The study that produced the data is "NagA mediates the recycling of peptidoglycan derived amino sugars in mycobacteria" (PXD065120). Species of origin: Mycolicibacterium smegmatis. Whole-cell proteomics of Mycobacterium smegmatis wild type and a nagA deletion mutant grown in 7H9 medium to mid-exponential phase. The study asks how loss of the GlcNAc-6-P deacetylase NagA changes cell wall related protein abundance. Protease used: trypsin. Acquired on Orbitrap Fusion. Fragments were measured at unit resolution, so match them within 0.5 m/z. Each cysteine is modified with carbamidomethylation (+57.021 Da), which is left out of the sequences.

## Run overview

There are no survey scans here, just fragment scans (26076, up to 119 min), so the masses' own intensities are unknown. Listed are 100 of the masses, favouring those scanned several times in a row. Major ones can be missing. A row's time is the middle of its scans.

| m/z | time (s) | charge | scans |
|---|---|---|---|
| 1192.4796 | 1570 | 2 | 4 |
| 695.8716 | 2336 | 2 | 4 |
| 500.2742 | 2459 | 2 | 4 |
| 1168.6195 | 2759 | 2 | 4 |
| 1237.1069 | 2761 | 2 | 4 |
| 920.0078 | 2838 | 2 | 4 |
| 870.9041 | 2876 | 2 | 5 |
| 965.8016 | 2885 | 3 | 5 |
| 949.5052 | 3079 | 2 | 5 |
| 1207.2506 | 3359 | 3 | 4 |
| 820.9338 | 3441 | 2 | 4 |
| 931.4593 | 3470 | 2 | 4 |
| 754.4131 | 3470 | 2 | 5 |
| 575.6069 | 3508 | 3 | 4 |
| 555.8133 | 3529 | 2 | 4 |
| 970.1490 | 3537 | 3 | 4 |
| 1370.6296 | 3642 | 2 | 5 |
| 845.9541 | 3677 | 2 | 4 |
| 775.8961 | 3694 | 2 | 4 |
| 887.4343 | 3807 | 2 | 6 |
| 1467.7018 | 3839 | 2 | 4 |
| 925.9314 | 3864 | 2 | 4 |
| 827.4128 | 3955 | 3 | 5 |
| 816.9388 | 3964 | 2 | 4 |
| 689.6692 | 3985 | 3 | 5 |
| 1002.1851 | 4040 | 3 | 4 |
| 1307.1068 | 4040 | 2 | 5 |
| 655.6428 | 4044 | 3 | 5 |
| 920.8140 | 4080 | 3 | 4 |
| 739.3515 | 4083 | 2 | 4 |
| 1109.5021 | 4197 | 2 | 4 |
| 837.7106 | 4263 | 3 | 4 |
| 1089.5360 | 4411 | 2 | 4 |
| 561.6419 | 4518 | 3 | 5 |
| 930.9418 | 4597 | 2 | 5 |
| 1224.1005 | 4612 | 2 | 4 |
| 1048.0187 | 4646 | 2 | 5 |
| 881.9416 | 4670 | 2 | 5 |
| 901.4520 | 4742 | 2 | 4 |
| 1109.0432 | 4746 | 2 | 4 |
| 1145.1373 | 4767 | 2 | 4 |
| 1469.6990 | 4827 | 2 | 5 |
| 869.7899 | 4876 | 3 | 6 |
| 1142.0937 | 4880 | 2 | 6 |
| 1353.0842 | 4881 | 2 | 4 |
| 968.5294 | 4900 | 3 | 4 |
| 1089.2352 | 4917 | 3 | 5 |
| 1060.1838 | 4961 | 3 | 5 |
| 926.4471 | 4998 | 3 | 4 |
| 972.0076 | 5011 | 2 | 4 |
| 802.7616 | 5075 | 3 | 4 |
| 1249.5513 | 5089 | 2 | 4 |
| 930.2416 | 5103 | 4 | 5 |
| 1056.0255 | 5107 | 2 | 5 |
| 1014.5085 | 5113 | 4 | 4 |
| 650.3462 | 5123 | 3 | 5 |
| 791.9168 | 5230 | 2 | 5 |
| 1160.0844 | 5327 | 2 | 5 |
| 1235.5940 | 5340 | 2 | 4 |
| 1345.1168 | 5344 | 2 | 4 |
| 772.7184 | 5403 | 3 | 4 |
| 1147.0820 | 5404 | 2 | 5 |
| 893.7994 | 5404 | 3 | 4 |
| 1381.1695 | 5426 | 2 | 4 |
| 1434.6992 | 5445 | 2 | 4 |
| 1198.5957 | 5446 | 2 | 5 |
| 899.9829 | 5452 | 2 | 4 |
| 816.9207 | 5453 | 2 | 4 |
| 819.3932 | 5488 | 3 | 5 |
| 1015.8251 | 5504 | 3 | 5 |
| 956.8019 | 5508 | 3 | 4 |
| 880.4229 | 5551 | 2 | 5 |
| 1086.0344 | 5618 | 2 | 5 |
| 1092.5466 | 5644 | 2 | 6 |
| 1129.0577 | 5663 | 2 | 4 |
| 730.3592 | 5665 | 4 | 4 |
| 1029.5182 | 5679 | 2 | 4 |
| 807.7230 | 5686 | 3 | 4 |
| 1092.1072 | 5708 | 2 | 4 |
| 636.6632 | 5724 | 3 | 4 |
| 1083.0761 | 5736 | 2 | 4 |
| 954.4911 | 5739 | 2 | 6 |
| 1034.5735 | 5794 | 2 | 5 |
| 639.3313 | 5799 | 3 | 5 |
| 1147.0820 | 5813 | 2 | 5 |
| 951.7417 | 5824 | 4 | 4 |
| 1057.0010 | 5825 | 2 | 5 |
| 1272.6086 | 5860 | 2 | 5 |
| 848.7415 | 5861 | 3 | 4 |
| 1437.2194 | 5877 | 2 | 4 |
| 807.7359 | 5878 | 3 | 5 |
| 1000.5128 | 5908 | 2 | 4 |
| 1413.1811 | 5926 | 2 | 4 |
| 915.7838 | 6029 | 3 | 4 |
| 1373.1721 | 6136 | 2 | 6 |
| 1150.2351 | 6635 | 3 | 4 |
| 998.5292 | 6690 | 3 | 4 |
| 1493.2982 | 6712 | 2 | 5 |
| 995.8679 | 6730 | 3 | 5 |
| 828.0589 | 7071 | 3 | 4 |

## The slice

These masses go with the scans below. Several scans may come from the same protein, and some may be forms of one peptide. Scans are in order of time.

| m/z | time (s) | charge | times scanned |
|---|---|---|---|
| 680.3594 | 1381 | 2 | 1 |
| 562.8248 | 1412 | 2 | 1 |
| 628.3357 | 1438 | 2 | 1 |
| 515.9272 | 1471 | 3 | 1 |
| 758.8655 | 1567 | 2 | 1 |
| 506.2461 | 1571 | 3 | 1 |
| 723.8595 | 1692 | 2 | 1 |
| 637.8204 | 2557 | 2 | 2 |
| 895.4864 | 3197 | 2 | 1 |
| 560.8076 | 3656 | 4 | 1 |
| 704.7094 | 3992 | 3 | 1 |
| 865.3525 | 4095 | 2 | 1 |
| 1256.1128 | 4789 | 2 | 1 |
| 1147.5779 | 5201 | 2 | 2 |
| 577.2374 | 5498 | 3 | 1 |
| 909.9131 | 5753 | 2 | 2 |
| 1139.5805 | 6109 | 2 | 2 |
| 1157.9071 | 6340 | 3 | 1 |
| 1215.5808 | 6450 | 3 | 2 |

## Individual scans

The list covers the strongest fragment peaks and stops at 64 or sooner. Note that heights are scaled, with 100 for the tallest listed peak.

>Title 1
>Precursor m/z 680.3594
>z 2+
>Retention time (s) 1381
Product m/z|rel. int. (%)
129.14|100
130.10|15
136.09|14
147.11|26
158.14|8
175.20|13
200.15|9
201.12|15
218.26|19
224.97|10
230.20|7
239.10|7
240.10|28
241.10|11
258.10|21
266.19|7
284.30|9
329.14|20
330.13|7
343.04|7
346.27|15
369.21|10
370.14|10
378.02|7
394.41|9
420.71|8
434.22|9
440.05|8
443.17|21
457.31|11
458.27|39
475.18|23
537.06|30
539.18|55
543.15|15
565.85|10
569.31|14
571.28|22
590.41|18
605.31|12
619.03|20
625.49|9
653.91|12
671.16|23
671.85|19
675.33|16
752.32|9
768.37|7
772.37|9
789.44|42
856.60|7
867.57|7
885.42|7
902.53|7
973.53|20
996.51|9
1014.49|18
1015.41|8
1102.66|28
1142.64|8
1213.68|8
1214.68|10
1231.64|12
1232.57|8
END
Identified fragments:
129.14	y1-H2O
147.11	y1
200.15	y2-H2O
201.12	y2-NH3
218.26	y2
230.20	a2
240.10	b2-H2O
258.10	b2
329.14	y3-NH3 or y6-H2O(2+)
346.27	y3
369.21	b3-H2O
458.27	b4
475.18	y4
571.28	b5
675.33	y6
768.37	b7-H2O
772.37	y7-NH3
789.44	y7
867.57	b8-H2O
902.53	y8
973.53	y9
996.51	b9-H2O
1014.49	b9
1015.41	b9 iso1
1102.66	y10
1142.64	b10
1213.68	b11
1231.64	y11
1232.57	y11 iso1
Best hit: KEEAINTVEQAK
Assignment confidence: 99%

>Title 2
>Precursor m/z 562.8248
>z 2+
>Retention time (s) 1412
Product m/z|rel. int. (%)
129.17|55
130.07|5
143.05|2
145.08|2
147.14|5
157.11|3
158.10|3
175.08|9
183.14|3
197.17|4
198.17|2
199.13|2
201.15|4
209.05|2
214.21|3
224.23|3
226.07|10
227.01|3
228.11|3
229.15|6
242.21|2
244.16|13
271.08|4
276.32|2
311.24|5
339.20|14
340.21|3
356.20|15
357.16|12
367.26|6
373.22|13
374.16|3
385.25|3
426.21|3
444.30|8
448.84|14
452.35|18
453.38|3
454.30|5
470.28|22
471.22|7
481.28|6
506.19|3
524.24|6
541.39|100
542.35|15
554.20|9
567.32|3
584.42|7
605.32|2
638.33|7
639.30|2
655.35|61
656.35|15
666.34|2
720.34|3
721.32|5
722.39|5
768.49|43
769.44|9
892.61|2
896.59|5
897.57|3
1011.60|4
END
Identified fragments:
157.11	y1-H2O
175.08	y1
201.15	a2
229.15	b2
276.32	y2
339.20	b3-H2O
356.20	y3-NH3
373.22	y3
374.16	y3 iso1
426.21	y4-H2O
444.30	y4
448.84	y8(2+)
452.35	b4-H2O
470.28	b4
471.22	b4 iso1
524.24	y5-NH3
541.39	y5
542.35	y5 iso1
567.32	b5-NH3
584.42	b5
638.33	y6-NH3
639.30	y6-NH3 iso1
655.35	y6
656.35	y6 iso1
768.49	y7
769.44	y7 iso1
896.59	y8
897.57	y8 iso1
1011.60	y9
Best hit: LDKLNPAPTR
Assignment confidence: 99%

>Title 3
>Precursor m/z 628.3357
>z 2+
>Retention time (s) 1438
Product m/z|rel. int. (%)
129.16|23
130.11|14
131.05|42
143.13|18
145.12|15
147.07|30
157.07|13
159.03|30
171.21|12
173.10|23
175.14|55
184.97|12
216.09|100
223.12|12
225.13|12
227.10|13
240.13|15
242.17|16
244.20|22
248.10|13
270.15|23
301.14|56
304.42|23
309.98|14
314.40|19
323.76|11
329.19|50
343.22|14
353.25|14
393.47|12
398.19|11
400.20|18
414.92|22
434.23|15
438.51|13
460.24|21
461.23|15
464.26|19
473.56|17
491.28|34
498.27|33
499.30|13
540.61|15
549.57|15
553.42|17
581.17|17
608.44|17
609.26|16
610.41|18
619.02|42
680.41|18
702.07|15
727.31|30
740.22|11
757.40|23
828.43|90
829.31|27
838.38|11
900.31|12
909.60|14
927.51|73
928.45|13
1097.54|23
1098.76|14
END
Identified fragments:
129.16	y1-H2O
131.05	a2
147.07	y1
159.03	b2
216.09	b3
248.10	y2
301.14	a4 or y3-H2O
329.19	b4
400.20	a5
414.92	y8(2+)
434.23	y4
464.26	y9(2+)
491.28	y5
619.02	p-H2O(2+)
727.31	y7
828.43	y8
829.31	y8 iso1
927.51	y9
928.45	y9 iso1
1097.54	y11
Best hit: SAGLVTVHGDATK
Assignment confidence: 99%

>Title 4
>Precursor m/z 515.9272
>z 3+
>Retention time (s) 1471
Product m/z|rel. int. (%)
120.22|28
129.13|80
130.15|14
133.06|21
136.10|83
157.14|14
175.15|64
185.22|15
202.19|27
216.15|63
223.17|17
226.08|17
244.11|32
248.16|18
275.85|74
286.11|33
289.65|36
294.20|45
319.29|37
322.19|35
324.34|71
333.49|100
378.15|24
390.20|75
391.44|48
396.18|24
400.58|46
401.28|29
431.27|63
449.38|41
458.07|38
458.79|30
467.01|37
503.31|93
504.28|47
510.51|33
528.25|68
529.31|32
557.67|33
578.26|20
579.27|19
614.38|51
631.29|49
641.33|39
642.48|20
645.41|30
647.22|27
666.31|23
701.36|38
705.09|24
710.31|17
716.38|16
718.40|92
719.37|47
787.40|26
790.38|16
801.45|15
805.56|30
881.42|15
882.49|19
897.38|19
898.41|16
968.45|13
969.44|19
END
Identified fragments:
120.22	imm F
136.10	imm Y
157.14	y1-H2O
175.15	y1
216.15	b3(2+)
289.65	b4(2+)
294.20	b2
390.20	y3
431.27	b3
458.07	b11(3+) or b7(2+)
503.31	y4
578.26	b4
631.29	y5
705.09	y11(2+)
718.40	y6
719.37	y6 iso1
881.42	y7
897.38	b7-H2O
968.45	y8
Best hit: HRHFSYSQLSQR
Assignment confidence: 99%

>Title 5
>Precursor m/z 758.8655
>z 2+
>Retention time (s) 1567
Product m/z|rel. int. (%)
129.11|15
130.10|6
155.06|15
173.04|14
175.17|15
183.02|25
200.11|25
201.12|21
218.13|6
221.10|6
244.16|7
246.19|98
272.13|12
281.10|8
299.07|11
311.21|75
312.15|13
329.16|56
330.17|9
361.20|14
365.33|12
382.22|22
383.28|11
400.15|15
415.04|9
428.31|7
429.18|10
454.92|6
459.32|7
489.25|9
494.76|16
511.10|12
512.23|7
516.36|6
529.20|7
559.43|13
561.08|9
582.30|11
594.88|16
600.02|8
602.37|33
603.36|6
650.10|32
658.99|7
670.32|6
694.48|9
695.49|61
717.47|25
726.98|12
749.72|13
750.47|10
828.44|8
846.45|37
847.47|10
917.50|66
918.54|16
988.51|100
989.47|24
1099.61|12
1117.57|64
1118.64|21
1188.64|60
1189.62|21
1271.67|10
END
Identified fragments:
173.04	a2
175.17	y1
183.02	b2-H2O
201.12	b2
246.19	y2
311.21	b3-H2O
329.16	b3
361.20	y3
382.22	b4-H2O
400.15	b4
459.32	y8(2+)
489.25	y4
494.76	y9(2+)
529.20	b5
559.43	y10(2+)
582.30	b6-H2O
594.88	y11(2+)
602.37	y5
603.36	y5 iso1
658.99	y12(2+)
694.48	y13(2+)
717.47	y6
749.72	p-H2O(2+)
828.44	y7-H2O
846.45	y7
847.47	y7 iso1
917.50	y8
918.54	y8 iso1
988.51	y9
989.47	y9 iso1
1099.61	y10-H2O
1117.57	y10
1118.64	y10 iso1
1188.64	y11
1189.62	y11 iso1
1271.67	b12
Best hit: EAQAEAAEDLKDAR
Assignment confidence: 99%

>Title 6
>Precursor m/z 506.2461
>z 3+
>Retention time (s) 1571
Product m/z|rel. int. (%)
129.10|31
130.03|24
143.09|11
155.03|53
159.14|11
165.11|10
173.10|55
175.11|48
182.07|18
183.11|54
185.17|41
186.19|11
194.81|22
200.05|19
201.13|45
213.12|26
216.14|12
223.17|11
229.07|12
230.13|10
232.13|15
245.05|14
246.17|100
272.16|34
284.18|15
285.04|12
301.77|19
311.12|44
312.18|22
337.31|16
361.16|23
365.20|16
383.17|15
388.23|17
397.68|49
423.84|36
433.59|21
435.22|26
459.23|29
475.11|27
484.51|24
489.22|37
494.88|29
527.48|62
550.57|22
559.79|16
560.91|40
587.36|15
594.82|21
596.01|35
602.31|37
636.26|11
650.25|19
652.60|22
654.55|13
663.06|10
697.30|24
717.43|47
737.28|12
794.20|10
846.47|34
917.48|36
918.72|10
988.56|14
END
The same neutral mass as scan 5, in a different charge state and at about the same time. Recurring here: that scan's y5, y6, y7, y8, y8(2+), y9, y9(2+) and y11(2+).
Identified fragments:
173.10	a2
175.11	y1
183.11	b2-H2O
201.13	b2
246.17	y2
301.77	y5(2+)
311.12	b3-H2O
361.16	y3
383.17	b4-NH3
423.84	y7(2+)
459.23	y8(2+)
489.22	y4
494.88	y9(2+)
594.82	y11(2+)
602.31	y5
636.26	b12(2+)
717.43	y6
846.47	y7
917.48	y8
988.56	y9
Best hit: EAQAEAAEDLKDAR
Assignment confidence: 99%

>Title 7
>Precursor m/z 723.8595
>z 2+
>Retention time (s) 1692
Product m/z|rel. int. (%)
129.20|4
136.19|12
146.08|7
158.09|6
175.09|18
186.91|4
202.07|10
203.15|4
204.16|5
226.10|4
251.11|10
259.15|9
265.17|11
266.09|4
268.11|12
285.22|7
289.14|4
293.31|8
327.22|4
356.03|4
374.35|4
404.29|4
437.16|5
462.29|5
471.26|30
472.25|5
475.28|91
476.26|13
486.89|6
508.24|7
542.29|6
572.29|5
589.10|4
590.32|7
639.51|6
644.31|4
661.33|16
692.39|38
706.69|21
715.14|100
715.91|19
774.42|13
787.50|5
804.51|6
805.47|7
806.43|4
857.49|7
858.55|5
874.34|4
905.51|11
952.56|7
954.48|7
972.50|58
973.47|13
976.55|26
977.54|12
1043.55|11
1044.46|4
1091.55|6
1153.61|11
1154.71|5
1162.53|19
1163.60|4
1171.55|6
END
Identified fragments:
158.09	y1-NH3
175.09	y1
259.15	y2-NH3
268.11	b2-NH3
285.22	b2
404.29	y3
471.26	b4
472.25	b4 iso1
475.28	y4
476.26	y4 iso1
542.29	b5
572.29	y5-H2O
590.32	y5
644.31	y6-NH3
661.33	y6
715.14	p-H2O(2+)
774.42	y7
857.49	b8
858.55	b8 iso1
905.51	y8
954.48	b9-H2O
972.50	b9
973.47	b9 iso1
976.55	y9
977.54	y9 iso1
1043.55	b10
1044.46	b10 iso1
1091.55	y10
1153.61	b11-H2O
1154.71	b11-H2O iso1
1162.53	y11
1163.60	y11 iso1
1171.55	b11
Best hit: QRADAMLADAQTR
Assignment confidence: 99%

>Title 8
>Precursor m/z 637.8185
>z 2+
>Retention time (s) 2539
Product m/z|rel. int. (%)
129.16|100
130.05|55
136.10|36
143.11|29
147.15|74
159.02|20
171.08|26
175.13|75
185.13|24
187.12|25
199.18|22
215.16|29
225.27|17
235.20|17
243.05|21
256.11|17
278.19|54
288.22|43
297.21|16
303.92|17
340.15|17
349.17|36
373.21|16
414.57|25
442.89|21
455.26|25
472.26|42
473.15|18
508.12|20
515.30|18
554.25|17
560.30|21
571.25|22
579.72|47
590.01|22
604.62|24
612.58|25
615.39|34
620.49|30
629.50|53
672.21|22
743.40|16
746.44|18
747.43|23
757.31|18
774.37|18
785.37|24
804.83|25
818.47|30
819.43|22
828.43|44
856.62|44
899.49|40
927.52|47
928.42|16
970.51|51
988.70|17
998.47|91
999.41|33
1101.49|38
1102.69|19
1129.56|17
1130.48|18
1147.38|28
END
Identified fragments:
129.16	y1-H2O
147.15	y1
185.13	b2
256.11	b3
373.21	y3
Best hit: AIATMGELDPEK
Assignment confidence: 90%

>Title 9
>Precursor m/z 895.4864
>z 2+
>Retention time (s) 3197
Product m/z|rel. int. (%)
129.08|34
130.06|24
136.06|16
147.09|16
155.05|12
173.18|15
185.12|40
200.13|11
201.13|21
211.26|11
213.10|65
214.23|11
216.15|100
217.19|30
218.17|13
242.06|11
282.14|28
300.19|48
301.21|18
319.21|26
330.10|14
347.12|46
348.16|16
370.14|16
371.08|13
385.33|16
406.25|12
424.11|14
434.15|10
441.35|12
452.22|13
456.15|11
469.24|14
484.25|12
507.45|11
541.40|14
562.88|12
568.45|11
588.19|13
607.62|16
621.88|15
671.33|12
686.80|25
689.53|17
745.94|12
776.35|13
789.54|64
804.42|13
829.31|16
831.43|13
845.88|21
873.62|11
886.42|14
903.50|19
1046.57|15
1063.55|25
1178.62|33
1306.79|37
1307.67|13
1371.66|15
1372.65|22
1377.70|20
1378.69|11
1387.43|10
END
Identified fragments:
129.08	y1-H2O
147.09	y1
185.12	a2
200.13	y2-H2O
201.13	y2-NH3
213.10	b2
218.17	y2
282.14	b3-H2O
300.19	b3
319.21	y3
385.33	a4
406.25	y4
484.25	b5
689.53	y13(2+)
745.94	y14(2+)
776.35	y7
789.54	y15(2+)
845.88	y16(2+)
886.42	p-H2O(2+)
1046.57	y10-NH3
1063.55	y10
1178.62	y11
1306.79	y12
1307.67	y12 iso1
1377.70	y13
1378.69	y13 iso1
Best hit: VLSLAQDTADRLTSTAK
Assignment confidence: 99%

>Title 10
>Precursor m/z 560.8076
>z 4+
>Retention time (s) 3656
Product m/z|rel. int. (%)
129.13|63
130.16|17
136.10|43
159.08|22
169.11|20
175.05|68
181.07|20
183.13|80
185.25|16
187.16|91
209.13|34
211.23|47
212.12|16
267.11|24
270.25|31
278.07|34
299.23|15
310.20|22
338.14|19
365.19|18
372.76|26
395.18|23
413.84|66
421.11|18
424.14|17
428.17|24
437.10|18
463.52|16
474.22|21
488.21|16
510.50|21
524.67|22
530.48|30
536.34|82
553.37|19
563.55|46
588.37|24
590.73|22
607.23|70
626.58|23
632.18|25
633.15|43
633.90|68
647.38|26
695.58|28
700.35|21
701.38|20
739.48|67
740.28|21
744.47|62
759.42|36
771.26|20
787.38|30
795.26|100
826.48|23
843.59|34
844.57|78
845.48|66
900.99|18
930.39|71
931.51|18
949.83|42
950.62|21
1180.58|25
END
Identified fragments:
159.08	imm W
175.05	y1
372.76	y6(2+)
463.52	y11(3+)
530.48	y13(3+) or b10(2+)
536.34	y4 or b5-NH3
553.37	b5
563.55	y14(3+)
607.23	y5
626.58	y10(2+)
744.47	y6
759.42	y12(2+)
795.26	y13(2+)
844.57	y14(2+)
900.99	y15(2+)
930.39	y7
931.51	y7 iso1
949.83	y16(2+)
1180.58	y9
Best hit: KTLPLVAEHAHIWHAFVDR
Assignment confidence: 99%

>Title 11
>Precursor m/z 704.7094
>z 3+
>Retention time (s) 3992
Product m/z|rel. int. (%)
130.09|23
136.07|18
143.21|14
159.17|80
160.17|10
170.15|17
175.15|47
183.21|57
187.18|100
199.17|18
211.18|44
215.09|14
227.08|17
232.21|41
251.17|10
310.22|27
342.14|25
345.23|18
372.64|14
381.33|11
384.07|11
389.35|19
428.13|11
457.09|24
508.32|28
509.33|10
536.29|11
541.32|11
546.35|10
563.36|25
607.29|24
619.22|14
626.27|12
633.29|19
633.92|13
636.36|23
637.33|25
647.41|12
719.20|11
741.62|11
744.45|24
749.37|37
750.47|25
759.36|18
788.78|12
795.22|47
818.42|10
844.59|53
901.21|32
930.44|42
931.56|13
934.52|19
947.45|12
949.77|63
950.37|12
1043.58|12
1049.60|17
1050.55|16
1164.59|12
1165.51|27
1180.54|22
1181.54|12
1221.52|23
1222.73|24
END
Relative to scan 10, the neutral mass is about 128.09 Da lighter. Recurring here: that scan's y7, y9, y10(2+), y12(2+), y13(2+), y14(2+), y15(2+) and y16(2+).
Identified fragments:
159.17	imm W
175.15	y1
187.18	a2
215.09	b2
389.35	y3
536.29	y4
607.29	y5
626.27	y10(2+)
744.45	y6
759.36	y12(2+)
788.78	b14(2+)
795.22	y13(2+)
844.59	y14(2+)
901.21	y15(2+)
930.44	y7
931.56	y7 iso1
949.77	y16(2+)
1043.58	y8
1180.54	y9
1181.54	y9 iso1
Best hit: TLPLVAEHAHIWHAFVDR
Assignment confidence: 99%

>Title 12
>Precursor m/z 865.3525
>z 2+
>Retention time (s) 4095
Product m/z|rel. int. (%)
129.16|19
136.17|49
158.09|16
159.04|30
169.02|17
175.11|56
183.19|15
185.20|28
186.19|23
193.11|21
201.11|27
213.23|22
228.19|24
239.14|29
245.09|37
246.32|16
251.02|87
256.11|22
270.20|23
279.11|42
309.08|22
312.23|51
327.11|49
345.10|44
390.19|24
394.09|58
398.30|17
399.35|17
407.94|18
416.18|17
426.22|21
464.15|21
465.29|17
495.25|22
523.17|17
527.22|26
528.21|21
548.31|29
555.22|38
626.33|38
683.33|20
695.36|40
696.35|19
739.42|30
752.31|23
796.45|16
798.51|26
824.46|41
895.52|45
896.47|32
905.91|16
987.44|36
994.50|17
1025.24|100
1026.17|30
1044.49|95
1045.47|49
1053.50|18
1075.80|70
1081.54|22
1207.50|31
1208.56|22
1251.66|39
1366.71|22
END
Identified fragments:
136.17	imm Y
158.09	y1-NH3
175.11	y1
245.09	y2-NH3
251.02	a2
279.11	b2
390.19	y4
394.09	b3
495.25	a4
523.17	b4
548.31	y6
695.36	y7
696.35	y7 iso1
824.46	y8
987.44	y9
1044.49	y10
1045.47	y10 iso1
1207.50	y11
1208.56	y11 iso1
Best hit: DYDEYGYEFGTAGSR
Assignment confidence: 99%

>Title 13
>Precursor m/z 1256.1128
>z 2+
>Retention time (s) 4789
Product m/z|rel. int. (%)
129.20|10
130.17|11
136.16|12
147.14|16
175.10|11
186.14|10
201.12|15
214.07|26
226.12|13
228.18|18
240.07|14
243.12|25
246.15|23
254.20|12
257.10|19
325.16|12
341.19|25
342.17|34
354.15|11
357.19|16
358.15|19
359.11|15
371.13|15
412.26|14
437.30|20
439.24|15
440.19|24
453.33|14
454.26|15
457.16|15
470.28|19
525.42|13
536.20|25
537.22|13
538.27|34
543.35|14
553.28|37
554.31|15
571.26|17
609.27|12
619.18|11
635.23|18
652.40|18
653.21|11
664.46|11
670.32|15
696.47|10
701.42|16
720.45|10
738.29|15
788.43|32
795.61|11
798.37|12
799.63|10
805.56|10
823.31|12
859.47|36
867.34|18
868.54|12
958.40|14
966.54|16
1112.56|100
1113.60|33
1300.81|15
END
Identified fragments:
129.20	y1-H2O
136.16	imm Y
147.14	y1
186.14	a2
214.07	b2
228.18	y2-H2O
246.15	y2
325.16	b3-NH3
342.17	b3
357.19	y3-H2O
358.15	y3-NH3
470.28	b4
538.27	y4
543.35	a5
553.28	b5-H2O
571.26	b5
652.40	b6-H2O
670.32	b6
701.42	y5
788.43	y6
798.37	b7
859.47	y7
958.40	y8
1112.56	y10
1113.60	y10 iso1
Best hit: VNQQTVQLNADGMPGVASYYEVK
Assignment confidence: 99%

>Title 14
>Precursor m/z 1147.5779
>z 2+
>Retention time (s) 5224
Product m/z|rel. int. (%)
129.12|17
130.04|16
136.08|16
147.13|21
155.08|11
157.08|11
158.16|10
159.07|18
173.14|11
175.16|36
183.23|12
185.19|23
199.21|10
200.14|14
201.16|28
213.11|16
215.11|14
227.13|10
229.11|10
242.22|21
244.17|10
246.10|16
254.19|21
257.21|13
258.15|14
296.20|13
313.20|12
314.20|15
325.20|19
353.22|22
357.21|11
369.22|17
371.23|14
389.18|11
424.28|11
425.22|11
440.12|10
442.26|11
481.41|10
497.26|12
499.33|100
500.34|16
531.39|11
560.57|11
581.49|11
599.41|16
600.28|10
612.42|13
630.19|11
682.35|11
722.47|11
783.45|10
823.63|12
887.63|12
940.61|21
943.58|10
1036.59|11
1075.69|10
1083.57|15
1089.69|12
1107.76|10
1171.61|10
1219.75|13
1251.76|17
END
Identified fragments:
129.12	y1-H2O
136.08	imm Y
147.13	y1
173.14	a2
201.16	b2
246.10	y2
296.20	b3-H2O
314.20	b3
424.28	b4-H2O
425.22	b4-NH3
442.26	b4
481.41	y5-H2O
499.33	y5
500.34	y5 iso1
612.42	y6
682.35	b6-NH3
722.47	y7-H2O
887.63	y8
1171.61	y11
Best hit: EALQQEFNYANVM[Oxidation]QIPGVVK
Assignment confidence: 90%

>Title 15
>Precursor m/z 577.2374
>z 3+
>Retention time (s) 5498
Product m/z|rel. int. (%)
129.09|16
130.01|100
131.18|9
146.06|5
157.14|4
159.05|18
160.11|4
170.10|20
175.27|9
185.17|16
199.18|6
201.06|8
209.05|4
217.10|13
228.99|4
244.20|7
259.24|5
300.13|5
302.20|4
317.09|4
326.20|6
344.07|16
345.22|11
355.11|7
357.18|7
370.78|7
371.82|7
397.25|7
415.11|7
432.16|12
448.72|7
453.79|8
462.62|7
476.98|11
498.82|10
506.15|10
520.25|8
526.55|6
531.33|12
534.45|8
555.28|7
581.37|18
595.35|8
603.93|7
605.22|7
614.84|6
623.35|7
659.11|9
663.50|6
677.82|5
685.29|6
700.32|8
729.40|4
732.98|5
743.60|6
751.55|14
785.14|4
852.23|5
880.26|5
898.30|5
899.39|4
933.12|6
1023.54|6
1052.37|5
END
Identified fragments:
157.14	y1-H2O
175.27	y1
244.20	y2-H2O
453.79	b7(2+)
531.33	y6-NH3
Best hit: DYDEYGYEFGTAGSR
Assignment confidence: 90%

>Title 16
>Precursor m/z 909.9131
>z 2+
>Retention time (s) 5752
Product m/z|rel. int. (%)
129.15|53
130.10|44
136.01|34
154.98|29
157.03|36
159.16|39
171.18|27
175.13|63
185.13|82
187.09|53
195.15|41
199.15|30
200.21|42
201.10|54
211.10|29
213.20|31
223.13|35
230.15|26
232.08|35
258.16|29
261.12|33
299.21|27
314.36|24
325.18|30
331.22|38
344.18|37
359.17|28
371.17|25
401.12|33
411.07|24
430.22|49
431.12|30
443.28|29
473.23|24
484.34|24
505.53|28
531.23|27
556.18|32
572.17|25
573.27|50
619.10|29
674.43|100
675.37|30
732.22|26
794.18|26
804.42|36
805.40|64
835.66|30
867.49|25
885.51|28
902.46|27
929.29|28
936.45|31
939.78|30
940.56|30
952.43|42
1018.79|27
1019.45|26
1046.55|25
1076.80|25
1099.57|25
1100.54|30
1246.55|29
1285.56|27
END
Identified fragments:
157.03	a2 or y1-H2O
175.13	y1
185.13	b2
258.16	y2-H2O
359.17	a4
430.22	y4
573.27	b6-H2O
674.43	y6
675.37	y6 iso1
805.40	y7
867.49	b8
952.43	y8
1099.57	y9
1285.56	y11
Best hit: LASDM[Oxidation]GEFFMPFPGTR
Assignment confidence: 99%

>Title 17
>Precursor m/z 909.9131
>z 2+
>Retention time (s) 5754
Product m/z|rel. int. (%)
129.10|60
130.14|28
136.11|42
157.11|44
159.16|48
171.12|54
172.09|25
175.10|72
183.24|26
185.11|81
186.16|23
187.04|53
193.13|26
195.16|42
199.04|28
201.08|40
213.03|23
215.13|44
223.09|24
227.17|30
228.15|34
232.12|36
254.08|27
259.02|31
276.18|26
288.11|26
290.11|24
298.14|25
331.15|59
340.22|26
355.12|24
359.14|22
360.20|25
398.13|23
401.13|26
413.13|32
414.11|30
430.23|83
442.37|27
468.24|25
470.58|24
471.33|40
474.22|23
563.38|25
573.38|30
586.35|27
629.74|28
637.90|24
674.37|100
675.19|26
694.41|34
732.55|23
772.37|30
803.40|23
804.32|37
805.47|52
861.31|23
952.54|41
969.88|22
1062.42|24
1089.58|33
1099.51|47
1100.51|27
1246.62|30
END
The same precursor as scan 16 and at about the same time. The peaks in common include that scan's b2, y1, y4, y6, y7, y8 and y9.
Identified fragments:
157.11	a2 or y1-H2O
175.10	y1
185.11	b2
254.08	b3-H2O
276.18	y2
359.14	a4
430.23	y4
674.37	y6
675.19	y6 iso1
805.47	y7
952.54	y8
1099.51	y9
1100.51	y9 iso1
Best hit: LASDM[Oxidation]GEFFMPFPGTR
Assignment confidence: 99%

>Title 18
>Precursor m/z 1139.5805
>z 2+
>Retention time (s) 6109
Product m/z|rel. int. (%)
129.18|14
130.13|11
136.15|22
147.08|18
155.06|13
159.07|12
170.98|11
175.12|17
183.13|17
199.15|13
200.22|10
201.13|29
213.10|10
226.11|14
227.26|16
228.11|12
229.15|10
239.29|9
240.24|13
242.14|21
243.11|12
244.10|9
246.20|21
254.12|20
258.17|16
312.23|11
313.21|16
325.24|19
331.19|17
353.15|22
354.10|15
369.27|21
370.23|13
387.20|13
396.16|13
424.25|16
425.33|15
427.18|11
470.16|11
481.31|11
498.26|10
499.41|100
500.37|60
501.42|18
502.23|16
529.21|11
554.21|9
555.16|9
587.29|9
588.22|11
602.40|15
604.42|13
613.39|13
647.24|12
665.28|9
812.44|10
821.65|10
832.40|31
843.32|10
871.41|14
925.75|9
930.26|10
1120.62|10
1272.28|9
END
Relative to scan 14, the neutral mass is about 15.99 Da lighter. Shared peaks include scan 14's b2, y1, y2 and y5. Moved by the same mass: scan 14's y8 to 871.41.
Identified fragments:
129.18	y1-H2O
136.15	imm Y
147.08	y1
183.13	b2-H2O
201.13	b2
246.20	y2
424.25	b4-H2O
481.31	y5-H2O
499.41	y5
871.41	y8
Best hit: EALQQEFNYANVMQIPGVVK
Assignment confidence: 90%

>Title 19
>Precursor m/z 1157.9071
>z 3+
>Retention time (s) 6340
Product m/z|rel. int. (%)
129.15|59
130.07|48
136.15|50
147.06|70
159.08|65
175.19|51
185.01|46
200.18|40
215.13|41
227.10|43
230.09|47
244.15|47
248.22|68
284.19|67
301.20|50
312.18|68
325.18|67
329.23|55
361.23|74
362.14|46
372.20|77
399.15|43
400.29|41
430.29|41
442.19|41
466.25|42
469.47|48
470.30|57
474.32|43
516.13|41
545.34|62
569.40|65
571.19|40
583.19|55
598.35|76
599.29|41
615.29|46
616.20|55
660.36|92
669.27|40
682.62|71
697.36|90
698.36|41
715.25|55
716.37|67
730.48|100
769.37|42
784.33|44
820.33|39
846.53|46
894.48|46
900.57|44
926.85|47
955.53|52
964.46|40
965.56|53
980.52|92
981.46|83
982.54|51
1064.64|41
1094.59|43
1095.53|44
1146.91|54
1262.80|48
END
Identified fragments:
136.15	imm Y
147.06	y1
159.08	imm W
215.13	b2
248.22	y2
301.20	a3
329.23	b3
361.23	y3
474.32	y4
545.34	y5
730.48	y7
980.52	y9
1146.91	y21(2+)
Best hit: VDNAAGGFSYVVPEGWQVSDATQLSYGQALLTK
Assignment confidence: 90%

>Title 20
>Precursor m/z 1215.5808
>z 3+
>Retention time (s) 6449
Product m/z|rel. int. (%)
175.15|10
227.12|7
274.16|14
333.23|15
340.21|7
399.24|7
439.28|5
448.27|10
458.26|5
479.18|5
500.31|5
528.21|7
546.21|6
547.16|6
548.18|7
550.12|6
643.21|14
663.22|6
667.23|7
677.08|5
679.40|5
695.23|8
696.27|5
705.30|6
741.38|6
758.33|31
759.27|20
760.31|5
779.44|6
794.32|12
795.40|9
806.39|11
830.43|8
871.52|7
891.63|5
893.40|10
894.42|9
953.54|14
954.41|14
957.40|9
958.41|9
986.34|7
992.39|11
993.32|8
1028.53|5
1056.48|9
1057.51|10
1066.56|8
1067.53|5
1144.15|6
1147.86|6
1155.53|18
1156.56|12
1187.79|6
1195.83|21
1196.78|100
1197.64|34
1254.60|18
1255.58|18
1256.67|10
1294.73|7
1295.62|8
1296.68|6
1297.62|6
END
Identified fragments:
175.15	y1
274.16	y5(2+)
333.23	y3
448.27	y4
479.18	b8(2+)
705.30	y7
741.38	b6
806.39	y8
891.63	b16(2+)
953.54	y9
957.40	b8
1028.53	a9
1056.48	b9
1066.56	y10
1067.53	y10 iso1
1147.86	y21(2+)
1155.53	b10
1156.56	b10 iso1
1254.60	b11
1294.73	y12
1295.62	y24(2+)
Best hit: YVPEHDSEVVVPPGFEDDPELVEIFTSAVDASR
Assignment confidence: 99%

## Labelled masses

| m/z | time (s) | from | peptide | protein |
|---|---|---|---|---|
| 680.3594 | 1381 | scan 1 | KEEAINTVEQAK | IF2 family translation initiation factor (I7FA18) |
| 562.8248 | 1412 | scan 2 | LDKLNPAPTR | Coenzyme F420-dependent N5 N10-methylene tetrahydromethanopterin reductase-like protein (I7FVZ5) |
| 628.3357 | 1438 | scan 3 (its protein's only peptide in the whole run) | SAGLVTVHGDATK | Transmembrane cation transporter (I7FA13) (rests on one peptide) |
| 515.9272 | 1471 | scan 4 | HRHFSYSQLSQR | thyX |
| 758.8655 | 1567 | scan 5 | EAQAEAAEDLKDAR | IF2 family translation initiation factor (I7FA18) |
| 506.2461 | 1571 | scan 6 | EAQAEAAEDLKDAR | IF2 family translation initiation factor (I7FA18) |
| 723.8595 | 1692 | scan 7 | QRADAMLADAQTR | wag31 |
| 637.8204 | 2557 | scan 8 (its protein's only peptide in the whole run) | AIATMGELDPEK | Bacterial extracellular solute-binding protein, family protein 5 (A0R261) (rests on one peptide) |
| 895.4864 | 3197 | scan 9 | VLSLAQDTADRLTSTAK | wag31 |
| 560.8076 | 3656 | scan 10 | KTLPLVAEHAHIWHAFVDR | Coenzyme F420-dependent N5 N10-methylene tetrahydromethanopterin reductase-like protein (I7FVZ5) |
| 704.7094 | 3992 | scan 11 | TLPLVAEHAHIWHAFVDR | Coenzyme F420-dependent N5 N10-methylene tetrahydromethanopterin reductase-like protein (I7FVZ5) |
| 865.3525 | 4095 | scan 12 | DYDEYGYEFGTAGSR | Coenzyme F420-dependent N5 N10-methylene tetrahydromethanopterin reductase-like protein (I7FVZ5) |
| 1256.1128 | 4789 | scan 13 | VNQQTVQLNADGMPGVASYYEVK | Alanine and proline-rich secreted protein Apa (A0QYD3) |
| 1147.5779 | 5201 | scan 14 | EALQQEFNYANVM[Oxidation]QIPGVVK | rplE |
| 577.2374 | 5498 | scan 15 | DYDEYGYEFGTAGSR | Coenzyme F420-dependent N5 N10-methylene tetrahydromethanopterin reductase-like protein (I7FVZ5) |
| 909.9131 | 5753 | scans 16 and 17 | LASDM[Oxidation]GEFFMPFPGTR | Alanine and proline-rich secreted protein Apa (A0QYD3) |
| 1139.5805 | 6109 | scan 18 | EALQQEFNYANVMQIPGVVK | rplE |
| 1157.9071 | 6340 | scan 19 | VDNAAGGFSYVVPEGWQVSDATQLSYGQALLTK | Alanine and proline-rich secreted protein Apa (A0QYD3) |
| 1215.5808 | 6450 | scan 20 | YVPEHDSEVVVPPGFEDDPELVEIFTSAVDASR | thyX |

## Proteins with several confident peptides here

- Scans 1, 5 and 6: 2 peptides of IF2 family translation initiation factor (MSMEI_1908, I7FA18). These scans cover residues 102-115 and 169-180 of its 220 residues.
- Scans 2, 10, 11, 12 and 15: 4 peptides of Coenzyme F420-dependent N5 N10-methylene tetrahydromethanopterin reductase-like protein (MSMEI_6722, I7FVZ5). These scans cover residues 115-129, 144-153 and 166-184 of its 265 residues.
- Scans 4 and 20: 2 peptides of Flavin-dependent thymidylate synthase (thyX, A0QVT0). These scans cover residues 96-140 of its 250 residues.
- Scans 7 and 9: 2 peptides of Cell wall synthesis protein Wag31 (wag31, A0R006). These scans cover residues 116-132 and 166-178 of its 272 residues.
- Scans 13, 16, 17 and 19: 3 peptides of Alanine and proline-rich secreted protein Apa (MSMEG_3618, A0QYD3). These scans cover residues 133-165 and 203-241 of its 353 residues.